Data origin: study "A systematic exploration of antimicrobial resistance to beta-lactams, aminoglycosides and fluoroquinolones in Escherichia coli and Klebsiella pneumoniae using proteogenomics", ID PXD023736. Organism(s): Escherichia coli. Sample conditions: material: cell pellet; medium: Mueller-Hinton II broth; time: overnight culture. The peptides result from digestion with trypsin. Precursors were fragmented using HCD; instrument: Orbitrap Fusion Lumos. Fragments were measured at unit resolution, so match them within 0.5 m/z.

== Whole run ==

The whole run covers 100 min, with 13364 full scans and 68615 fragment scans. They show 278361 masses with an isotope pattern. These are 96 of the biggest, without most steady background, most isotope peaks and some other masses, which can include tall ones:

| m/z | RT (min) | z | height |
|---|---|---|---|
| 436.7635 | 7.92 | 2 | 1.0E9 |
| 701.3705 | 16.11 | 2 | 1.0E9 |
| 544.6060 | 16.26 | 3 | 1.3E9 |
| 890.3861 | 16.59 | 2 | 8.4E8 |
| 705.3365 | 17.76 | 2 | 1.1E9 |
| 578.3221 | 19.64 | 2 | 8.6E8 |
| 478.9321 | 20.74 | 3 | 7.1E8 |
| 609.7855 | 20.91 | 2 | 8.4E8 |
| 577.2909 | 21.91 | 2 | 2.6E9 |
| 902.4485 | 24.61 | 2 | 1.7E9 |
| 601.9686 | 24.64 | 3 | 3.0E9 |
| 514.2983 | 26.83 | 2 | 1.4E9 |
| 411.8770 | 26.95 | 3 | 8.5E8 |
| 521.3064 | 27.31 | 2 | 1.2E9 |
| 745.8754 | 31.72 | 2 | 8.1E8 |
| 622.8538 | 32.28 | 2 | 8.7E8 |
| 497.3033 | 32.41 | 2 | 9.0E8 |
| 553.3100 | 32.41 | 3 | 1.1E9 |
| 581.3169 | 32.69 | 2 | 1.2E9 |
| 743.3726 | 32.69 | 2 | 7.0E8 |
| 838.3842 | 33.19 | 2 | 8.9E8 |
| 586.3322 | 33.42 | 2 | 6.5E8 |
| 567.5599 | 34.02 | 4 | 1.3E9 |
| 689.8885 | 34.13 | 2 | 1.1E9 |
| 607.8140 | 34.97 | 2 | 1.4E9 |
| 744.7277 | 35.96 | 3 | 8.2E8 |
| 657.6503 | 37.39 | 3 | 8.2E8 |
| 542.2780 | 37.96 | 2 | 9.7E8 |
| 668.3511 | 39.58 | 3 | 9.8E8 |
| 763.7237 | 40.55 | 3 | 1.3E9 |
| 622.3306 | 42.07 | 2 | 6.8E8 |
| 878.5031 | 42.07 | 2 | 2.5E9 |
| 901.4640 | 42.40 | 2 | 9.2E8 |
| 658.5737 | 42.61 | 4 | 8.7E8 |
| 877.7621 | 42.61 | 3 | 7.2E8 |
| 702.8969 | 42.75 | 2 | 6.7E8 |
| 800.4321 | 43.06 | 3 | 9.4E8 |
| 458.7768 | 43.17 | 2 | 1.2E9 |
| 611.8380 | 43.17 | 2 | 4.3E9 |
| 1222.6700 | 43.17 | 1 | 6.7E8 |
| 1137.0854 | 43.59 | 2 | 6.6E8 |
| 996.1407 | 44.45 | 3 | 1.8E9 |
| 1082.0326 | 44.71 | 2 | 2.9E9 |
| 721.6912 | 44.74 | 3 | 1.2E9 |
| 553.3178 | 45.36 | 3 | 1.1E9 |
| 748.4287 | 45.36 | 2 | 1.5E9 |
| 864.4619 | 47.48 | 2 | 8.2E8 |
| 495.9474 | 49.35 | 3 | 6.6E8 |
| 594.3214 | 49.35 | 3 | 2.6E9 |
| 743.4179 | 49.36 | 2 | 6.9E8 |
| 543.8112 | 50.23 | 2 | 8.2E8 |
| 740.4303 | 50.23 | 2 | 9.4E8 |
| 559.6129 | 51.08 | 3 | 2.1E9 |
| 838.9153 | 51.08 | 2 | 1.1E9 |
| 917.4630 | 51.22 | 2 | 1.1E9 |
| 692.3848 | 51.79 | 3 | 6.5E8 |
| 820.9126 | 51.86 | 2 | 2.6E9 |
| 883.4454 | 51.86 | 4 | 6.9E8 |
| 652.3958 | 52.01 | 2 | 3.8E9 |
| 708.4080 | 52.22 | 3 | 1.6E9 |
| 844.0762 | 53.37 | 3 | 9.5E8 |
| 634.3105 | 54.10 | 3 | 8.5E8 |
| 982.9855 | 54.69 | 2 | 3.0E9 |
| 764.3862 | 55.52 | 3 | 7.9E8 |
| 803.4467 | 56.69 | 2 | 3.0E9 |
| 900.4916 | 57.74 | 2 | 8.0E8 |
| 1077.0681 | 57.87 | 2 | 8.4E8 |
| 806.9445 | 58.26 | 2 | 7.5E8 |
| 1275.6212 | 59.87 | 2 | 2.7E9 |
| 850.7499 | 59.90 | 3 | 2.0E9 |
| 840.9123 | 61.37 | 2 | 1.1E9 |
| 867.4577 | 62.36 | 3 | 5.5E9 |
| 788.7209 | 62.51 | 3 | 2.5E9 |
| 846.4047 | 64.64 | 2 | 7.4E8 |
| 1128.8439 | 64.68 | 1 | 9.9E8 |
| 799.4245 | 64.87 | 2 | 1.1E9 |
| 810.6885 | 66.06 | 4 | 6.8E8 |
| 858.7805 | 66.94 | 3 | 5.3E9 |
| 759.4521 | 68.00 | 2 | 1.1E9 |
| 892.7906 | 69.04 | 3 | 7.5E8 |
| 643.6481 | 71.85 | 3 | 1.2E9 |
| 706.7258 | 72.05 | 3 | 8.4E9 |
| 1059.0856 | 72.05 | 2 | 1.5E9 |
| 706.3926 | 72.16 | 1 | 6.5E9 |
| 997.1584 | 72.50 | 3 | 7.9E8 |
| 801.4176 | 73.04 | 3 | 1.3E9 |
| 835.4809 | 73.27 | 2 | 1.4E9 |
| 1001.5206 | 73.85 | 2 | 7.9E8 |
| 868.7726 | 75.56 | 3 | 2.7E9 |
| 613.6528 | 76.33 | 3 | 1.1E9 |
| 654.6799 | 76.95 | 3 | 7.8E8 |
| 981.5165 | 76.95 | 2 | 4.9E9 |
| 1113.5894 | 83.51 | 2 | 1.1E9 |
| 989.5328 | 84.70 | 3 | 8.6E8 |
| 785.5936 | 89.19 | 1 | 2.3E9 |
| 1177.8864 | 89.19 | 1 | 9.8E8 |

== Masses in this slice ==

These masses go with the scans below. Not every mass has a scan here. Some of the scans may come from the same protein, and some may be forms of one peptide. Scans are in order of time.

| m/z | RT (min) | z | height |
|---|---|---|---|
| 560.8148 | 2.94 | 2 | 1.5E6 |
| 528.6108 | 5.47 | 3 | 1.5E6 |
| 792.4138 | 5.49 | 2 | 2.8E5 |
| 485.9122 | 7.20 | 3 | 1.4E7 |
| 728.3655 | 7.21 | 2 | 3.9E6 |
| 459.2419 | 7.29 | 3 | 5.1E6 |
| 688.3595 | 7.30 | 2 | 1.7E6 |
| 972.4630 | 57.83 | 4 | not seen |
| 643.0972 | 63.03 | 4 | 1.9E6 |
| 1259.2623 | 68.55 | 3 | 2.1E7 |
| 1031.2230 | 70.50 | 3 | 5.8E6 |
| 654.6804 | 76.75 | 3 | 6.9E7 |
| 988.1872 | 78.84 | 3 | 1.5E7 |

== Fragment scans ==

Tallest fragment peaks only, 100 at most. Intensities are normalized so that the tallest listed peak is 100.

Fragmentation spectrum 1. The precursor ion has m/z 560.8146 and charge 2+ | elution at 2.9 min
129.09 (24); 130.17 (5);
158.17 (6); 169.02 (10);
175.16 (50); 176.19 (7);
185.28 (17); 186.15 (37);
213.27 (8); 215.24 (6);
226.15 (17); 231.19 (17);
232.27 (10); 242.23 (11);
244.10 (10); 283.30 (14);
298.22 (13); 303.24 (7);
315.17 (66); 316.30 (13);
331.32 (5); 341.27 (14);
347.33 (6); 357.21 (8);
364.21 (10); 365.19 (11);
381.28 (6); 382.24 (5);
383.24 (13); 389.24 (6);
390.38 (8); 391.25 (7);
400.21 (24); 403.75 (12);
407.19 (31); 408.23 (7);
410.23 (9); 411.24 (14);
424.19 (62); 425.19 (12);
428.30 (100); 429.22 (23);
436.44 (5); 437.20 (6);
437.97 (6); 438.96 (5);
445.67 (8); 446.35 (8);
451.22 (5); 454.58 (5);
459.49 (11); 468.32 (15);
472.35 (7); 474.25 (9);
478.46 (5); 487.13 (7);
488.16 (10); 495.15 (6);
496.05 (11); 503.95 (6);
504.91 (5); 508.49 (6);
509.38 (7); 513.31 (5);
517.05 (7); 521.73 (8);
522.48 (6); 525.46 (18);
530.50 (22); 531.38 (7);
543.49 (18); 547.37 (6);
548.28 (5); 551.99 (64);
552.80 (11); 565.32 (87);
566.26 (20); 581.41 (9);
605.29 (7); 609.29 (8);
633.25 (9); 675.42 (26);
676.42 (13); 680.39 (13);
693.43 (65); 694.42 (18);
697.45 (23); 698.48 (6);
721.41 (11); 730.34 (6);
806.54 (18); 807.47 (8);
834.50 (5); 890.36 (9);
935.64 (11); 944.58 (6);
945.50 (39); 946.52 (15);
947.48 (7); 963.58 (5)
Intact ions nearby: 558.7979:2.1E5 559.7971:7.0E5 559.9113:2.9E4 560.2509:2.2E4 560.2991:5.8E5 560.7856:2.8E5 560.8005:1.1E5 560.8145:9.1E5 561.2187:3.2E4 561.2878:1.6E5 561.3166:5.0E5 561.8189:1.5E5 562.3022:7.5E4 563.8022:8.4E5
Ion assignments: b2-NH3 = 169.02, y1 = 175.16, b2 = 186.15, y2-NH3 = 215.24, y5(2+) = 283.30, b3-NH3 = 298.22, b3 = 315.17, y3 = 331.32, a4 = 400.21, y7(2+) = 403.75, b4-H2O = 410.23, b4-NH3 or y4-NH3 = 411.24, y4 = 428.30, y4 isotope = 429.22, y8(2+) = 468.32, y9(2+) = 525.46, y5-H2O = 547.37, precursor-H2O(2+) = 551.99, y5 = 565.32, y5 isotope = 566.26, b6-H2O = 675.42, y6 = 693.43, y6 isotope = 694.42, y7 = 806.54, y7 isotope = 807.47, y8 = 935.64
ID: ANEIKHPVGR
P(correct): 0.99
Not ruled out: nothing close
Protein: 7-carboxy-7-deazaguanine synthase (queE, P64555)

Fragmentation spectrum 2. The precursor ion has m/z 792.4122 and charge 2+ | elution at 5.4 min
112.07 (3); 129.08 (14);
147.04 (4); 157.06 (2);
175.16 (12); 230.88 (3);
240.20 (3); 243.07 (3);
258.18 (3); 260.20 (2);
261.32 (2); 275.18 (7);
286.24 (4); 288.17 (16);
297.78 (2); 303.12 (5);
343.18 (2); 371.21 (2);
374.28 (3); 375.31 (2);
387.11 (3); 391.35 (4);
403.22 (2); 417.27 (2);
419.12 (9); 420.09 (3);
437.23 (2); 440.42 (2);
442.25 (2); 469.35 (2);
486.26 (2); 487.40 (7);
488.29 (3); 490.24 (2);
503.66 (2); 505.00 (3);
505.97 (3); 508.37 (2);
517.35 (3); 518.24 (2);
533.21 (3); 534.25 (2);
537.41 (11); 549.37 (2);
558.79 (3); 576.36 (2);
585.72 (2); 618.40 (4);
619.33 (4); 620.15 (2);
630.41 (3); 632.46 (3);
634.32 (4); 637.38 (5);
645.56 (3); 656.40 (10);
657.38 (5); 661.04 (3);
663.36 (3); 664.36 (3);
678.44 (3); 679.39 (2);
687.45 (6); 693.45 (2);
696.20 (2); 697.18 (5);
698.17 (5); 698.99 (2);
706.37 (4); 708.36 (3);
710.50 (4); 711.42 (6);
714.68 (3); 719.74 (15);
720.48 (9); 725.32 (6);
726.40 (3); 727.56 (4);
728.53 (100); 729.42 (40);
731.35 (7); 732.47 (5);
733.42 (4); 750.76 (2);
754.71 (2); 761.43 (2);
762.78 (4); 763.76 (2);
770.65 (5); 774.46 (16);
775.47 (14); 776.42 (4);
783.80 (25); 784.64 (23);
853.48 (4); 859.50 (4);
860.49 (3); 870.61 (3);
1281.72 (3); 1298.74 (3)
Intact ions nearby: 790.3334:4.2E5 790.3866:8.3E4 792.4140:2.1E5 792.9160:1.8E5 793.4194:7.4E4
Ion assignments: a1 or y1-H2O = 129.08, y1 = 147.04, a2 = 258.18, y2 = 303.12, y4 = 533.21, y5 = 634.32, b5-NH3 = 708.36, b11(2+) = 719.74, b5 = 725.32, b5 isotope = 726.40, y6 = 731.35, b6 = 853.48, y7 = 859.50, y10 = 1298.74
ID: REFYEKPTTERK
P(correct): 0.99
Not ruled out: nothing close
Protein: Small ribosomal subunit protein bS21 (rpsU, P68681)

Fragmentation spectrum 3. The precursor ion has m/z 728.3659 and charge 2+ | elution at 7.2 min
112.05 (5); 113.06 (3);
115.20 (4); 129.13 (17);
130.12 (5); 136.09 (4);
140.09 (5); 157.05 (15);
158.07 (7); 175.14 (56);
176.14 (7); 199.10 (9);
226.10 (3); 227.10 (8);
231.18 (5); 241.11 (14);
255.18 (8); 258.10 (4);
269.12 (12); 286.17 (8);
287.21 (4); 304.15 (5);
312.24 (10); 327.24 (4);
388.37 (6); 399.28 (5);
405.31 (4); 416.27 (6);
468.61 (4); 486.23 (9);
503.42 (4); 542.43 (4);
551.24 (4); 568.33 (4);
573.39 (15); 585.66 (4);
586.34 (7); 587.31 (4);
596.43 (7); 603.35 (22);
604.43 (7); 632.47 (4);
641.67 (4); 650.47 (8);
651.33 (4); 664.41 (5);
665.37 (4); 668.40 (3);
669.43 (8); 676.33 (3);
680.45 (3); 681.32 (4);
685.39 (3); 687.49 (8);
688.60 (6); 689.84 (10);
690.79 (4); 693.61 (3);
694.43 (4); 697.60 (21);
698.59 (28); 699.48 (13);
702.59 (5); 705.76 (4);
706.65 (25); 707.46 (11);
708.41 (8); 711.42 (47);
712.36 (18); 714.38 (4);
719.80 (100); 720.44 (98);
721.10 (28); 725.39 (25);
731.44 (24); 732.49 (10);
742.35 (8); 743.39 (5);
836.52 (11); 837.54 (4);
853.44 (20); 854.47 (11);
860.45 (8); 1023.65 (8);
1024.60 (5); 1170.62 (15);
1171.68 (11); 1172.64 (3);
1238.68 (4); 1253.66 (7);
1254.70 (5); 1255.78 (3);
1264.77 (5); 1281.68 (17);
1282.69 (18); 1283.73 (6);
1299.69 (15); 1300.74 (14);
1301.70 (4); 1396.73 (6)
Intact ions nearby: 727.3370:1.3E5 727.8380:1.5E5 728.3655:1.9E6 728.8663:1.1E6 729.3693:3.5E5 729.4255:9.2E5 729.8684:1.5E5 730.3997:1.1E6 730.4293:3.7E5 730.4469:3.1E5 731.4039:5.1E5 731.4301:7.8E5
Relative to scan 2, this peptide measures about 128.09 Da lighter. Recurring here: that scan's b5 and b6. Moved by the same mass: scan 2's y2 to 175.14 (y1 here), y6 to 603.35 (y5 here), y7 to 731.44 (y6 here), y10 to 1170.62 (y9 here).
Ion assignments: a1 = 129.13, imm. Y = 136.09, y1-H2O = 157.05, y1 = 175.14, a2 = 258.10, b2-NH3 = 269.12, b2 = 286.17, y2 = 304.15, b3-NH3 = 416.27, a4 = 568.33, b4 = 596.43, y5 = 603.35, y5 isotope = 604.43, y10(2+) = 650.47, y6-NH3 = 714.38, precursor-H2O(2+) = 719.80, b5 = 725.39, y6 = 731.44, y6 isotope = 732.49, b6-NH3 = 836.52, b6-NH3 isotope = 837.54, b6 = 853.44, b6 isotope = 854.47, y7 = 860.45, y8 = 1023.65, y8 isotope = 1024.60, y9 = 1170.62, y9 isotope = 1171.68, a10 = 1253.66, b10 = 1281.68, y10-NH3 = 1282.69, y10-NH3 isotope = 1283.73, y10 = 1299.69, y10 isotope = 1300.74
ID: REFYEKPTTER
P(correct): 0.99
Not ruled out: nothing close
Protein: Small ribosomal subunit protein bS21 (rpsU, P68681)

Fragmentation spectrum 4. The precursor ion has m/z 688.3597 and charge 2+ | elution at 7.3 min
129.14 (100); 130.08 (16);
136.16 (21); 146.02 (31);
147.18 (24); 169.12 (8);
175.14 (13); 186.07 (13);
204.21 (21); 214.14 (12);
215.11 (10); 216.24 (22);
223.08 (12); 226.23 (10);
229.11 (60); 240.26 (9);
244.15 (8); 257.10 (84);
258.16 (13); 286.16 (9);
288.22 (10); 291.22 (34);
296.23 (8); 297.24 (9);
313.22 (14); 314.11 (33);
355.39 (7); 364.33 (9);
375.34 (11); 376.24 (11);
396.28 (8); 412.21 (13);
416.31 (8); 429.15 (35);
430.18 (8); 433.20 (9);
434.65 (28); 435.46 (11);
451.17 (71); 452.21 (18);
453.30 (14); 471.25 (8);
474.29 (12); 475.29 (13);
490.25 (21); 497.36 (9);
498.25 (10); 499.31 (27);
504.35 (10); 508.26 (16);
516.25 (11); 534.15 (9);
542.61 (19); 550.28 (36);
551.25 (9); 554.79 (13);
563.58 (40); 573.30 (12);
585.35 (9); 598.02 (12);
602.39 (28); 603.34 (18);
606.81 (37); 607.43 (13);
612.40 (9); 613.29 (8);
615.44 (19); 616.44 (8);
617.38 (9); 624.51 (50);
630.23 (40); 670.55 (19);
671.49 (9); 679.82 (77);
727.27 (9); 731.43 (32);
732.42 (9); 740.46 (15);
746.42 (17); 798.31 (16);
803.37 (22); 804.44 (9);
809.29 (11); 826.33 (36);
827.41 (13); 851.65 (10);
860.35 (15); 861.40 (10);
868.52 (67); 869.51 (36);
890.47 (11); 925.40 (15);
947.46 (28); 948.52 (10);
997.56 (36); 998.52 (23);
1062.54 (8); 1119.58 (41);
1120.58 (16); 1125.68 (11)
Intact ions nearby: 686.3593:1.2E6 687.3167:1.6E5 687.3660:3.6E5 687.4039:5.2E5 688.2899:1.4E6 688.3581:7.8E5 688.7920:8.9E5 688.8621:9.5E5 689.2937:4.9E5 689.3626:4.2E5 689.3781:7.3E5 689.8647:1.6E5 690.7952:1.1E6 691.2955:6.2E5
Ion assignments: y1-H2O = 129.14, y1 = 147.18, a2 = 223.08, y3 = 416.31, b4-H2O = 490.25, y7(2+) = 499.31, b4 = 508.26, y8(2+) = 563.58, y4-NH3 = 585.35, y4 = 602.39, y9(2+) = 606.81, y5 = 731.43, y5 isotope = 732.42, y6 = 868.52, y6 isotope = 869.51, y7 = 997.56, y7 isotope = 998.52, y8 = 1125.68
ID: YSKEHEWLRK
P(correct): 0.99
Not ruled out: nothing close
Protein: Glycine cleavage system H protein (gcvH, P0A6U0)

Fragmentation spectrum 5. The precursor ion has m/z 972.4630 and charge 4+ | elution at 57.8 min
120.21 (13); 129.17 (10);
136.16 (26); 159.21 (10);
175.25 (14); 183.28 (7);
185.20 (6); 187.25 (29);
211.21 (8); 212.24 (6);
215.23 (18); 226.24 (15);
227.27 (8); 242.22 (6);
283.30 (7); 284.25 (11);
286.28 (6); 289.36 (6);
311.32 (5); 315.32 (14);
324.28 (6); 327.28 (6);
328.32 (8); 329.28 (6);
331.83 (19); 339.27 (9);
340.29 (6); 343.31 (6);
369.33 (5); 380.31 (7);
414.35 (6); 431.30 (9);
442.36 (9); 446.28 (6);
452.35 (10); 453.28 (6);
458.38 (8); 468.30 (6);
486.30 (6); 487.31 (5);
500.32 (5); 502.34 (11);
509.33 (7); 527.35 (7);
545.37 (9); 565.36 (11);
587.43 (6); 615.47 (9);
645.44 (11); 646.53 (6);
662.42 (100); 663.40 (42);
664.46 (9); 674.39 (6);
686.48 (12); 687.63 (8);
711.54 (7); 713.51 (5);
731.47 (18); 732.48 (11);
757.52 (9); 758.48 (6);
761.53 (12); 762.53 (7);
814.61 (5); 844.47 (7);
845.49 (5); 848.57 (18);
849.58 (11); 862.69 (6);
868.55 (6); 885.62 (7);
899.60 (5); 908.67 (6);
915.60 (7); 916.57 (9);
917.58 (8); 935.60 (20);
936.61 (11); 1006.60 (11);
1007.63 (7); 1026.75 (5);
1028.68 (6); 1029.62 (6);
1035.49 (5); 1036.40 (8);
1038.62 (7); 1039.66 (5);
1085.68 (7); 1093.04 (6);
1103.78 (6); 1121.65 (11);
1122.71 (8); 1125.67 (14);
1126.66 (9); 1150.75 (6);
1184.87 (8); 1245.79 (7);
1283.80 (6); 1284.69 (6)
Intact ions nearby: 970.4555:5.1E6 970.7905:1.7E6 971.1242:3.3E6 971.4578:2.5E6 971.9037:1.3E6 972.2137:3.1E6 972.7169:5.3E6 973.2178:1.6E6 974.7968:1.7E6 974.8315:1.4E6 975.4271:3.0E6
Ion assignments: -
ID: none found

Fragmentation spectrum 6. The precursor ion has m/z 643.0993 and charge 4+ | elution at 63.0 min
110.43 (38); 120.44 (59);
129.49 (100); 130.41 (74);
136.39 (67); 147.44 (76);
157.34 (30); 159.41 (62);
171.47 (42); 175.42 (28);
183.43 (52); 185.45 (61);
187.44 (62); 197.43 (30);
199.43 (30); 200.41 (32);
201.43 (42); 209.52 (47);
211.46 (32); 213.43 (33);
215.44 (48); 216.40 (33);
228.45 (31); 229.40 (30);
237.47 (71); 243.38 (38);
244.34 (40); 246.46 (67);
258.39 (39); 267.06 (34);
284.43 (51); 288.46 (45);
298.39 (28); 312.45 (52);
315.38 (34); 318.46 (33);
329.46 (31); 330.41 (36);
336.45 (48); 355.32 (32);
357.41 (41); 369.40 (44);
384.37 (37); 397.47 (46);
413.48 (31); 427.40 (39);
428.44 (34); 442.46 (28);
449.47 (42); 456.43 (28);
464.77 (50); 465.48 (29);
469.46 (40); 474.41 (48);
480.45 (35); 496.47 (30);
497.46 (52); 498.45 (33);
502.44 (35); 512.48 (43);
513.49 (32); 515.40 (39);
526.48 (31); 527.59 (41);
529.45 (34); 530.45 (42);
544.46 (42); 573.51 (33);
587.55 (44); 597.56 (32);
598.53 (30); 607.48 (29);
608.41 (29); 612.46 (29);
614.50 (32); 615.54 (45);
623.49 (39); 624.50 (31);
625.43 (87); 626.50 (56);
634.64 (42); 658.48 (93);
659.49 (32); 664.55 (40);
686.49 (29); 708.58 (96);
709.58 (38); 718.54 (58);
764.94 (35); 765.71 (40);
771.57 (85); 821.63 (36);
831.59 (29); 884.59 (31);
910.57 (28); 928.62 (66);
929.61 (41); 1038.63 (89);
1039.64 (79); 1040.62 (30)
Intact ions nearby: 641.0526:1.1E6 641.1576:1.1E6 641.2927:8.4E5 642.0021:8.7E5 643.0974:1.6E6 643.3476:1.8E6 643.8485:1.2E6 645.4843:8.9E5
Ion assignments: y1 = 147.44, b2 = 237.47, b3 = 336.45, b4 = 449.47, y4 = 502.44, b6 = 607.48, b17-H2O(3+) = 612.46, b7 = 664.55, b13(2+) = 708.58, y6 = 718.54, b15(2+) = 821.63, y7 = 831.59, y8-H2O = 910.57, y8 = 928.62, y8 isotope = 929.61
ID: HVVITGGEPC[+57.0215]IHDLLPLTDLLEK
P(correct): 0.99
Not ruled out: nothing close
Protein: 7-carboxy-7-deazaguanine synthase (queE, P64555)

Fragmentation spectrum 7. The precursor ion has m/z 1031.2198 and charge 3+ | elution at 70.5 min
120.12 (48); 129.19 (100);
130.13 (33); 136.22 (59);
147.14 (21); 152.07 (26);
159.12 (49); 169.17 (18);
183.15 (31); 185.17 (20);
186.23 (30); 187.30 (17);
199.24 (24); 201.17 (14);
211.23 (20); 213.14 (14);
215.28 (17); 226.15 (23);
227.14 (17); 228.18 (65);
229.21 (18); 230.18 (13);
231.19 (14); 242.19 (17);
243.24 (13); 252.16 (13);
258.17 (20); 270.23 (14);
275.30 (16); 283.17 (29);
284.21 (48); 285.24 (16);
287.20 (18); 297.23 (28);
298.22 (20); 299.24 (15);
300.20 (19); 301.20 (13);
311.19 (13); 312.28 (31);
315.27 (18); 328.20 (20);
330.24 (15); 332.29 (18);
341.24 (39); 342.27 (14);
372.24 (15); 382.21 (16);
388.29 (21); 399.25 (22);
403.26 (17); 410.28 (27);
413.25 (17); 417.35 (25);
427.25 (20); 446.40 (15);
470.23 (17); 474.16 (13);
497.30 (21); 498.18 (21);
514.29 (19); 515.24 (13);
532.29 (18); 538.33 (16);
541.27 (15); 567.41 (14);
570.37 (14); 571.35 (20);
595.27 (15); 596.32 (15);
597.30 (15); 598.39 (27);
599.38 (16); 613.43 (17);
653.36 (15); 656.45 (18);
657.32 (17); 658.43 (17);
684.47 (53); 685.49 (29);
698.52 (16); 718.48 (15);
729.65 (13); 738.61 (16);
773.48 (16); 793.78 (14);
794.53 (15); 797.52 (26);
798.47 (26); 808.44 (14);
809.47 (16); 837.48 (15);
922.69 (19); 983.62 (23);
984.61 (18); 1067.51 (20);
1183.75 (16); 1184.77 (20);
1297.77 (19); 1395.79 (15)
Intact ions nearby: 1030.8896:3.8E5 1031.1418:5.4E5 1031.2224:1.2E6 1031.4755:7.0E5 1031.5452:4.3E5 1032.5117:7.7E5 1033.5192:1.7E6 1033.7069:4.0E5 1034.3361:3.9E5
Ion assignments: y1-H2O = 129.19, y1 = 147.14, y2-NH3 = 258.17, y2 = 275.30, b3 = 287.20, y3 = 388.29, y7(2+) = 399.25, b5 = 497.30, b6 = 598.39, y6 = 684.47, y6 isotope = 685.49, b14(2+) = 698.52, y7 = 797.52, y9 = 983.62, y9 isotope = 984.61, y11 = 1183.75, y12 = 1297.77, b14 = 1395.79
ID: TGKPITPEAENAADWVLNSLADLPQAIKK with an M+1 precursor
P(correct): 0.75
Not ruled out: TGKPITPEAEN[+0.9840]AADWVLNSLADLPQAIKK (0.05)
Protein: D-glycero-beta-D-manno-heptose-1,7-bisphosphate 7-phosphatase (gmhB, P63229)

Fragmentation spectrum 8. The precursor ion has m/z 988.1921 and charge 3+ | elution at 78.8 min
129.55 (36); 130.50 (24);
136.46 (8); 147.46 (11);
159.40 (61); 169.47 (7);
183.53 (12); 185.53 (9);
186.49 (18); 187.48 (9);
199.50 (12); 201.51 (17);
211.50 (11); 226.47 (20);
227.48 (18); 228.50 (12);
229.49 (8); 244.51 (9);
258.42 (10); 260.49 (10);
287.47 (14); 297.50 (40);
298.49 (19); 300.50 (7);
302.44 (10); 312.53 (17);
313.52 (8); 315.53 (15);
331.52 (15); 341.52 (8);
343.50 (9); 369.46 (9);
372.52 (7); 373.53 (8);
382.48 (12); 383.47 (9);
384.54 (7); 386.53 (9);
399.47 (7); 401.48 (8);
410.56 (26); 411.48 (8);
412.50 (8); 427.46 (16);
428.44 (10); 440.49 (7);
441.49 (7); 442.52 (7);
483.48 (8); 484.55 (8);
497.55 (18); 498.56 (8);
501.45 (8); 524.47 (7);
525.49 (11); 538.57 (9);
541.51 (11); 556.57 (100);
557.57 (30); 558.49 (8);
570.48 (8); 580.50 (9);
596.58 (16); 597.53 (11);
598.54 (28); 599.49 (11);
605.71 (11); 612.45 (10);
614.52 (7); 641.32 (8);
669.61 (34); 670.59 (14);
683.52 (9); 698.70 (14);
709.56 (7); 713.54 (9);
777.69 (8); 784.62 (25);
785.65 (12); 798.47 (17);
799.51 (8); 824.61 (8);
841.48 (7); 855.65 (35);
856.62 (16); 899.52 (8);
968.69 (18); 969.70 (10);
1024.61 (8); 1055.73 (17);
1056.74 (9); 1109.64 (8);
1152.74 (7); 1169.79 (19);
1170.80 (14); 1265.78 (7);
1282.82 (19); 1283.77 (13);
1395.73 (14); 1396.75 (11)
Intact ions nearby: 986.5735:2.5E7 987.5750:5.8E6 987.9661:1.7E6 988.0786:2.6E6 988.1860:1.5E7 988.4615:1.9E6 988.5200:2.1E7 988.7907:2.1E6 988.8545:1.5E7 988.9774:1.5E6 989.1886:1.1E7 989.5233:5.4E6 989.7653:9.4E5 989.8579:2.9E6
Ion assignments: y2 = 260.49, y3 = 331.52, y4-H2O = 441.49, b5 = 497.55, b5 isotope = 498.56, y5 = 556.57, y5 isotope = 557.57, b6-H2O = 580.50, b6 = 598.54, b6 isotope = 599.49, b12(2+) = 605.71, y6 = 669.61, y6 isotope = 670.59, b14(2+) = 698.70, y7 = 784.62, y7 isotope = 785.65, b8 = 824.61, y8 = 855.65, y8 isotope = 856.62, y9 = 968.69, y9 isotope = 969.70, b10 = 1024.61, y10 = 1055.73, y10 isotope = 1056.74, y11-NH3 = 1152.74, y11 = 1169.79, y11 isotope = 1170.80, y12-NH3 = 1265.78, y12 = 1282.82, y12 isotope = 1283.77, b14 = 1395.73, b14 isotope = 1396.75
ID: TGKPITPEAENAADWVLNSLADLPQAIK
P(correct): 0.99
Not ruled out: nothing close
Protein: D-glycero-beta-D-manno-heptose-1,7-bisphosphate 7-phosphatase (gmhB, P63229)

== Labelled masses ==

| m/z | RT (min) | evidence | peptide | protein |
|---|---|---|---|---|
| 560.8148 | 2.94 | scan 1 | ANEIKHPVGR | queE |
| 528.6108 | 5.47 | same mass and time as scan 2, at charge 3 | REFYEKPTTERK | rpsU |
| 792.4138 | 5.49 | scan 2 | REFYEKPTTERK | rpsU |
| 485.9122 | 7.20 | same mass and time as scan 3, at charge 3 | REFYEKPTTER | rpsU |
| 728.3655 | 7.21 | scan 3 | REFYEKPTTER | rpsU |
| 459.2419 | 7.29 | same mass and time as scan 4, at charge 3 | YSKEHEWLRK | gcvH |
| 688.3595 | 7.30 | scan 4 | YSKEHEWLRK | gcvH |
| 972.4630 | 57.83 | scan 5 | not assigned | - |
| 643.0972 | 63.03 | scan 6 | HVVITGGEPC[+57.0215]IHDLLPLTDLLEK | queE |
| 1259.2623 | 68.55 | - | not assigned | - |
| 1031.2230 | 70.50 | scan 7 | TGKPITPEAENAADWVLNSLADLPQAIKK with an M+1 precursor (modification uncertain) | gmhB |
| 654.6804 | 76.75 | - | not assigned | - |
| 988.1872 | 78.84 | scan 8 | TGKPITPEAENAADWVLNSLADLPQAIK | gmhB |

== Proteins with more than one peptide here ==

- Scans 1 and 6: 2 peptides of 7-carboxy-7-deazaguanine synthase (queE, P64555). These scans cover residues 88-110 and 155-164 of its 223 residues.
- Scans 2 and 3: 2 peptides of Small ribosomal subunit protein bS21 (rpsU, P68681). These scans cover residues 35-46 of its 71 residues.
- Scans 7 and 8: 2 peptides of D-glycero-beta-D-manno-heptose-1,7-bisphosphate 7-phosphatase (gmhB, P63229). These scans cover residues 157-185 of its 191 residues.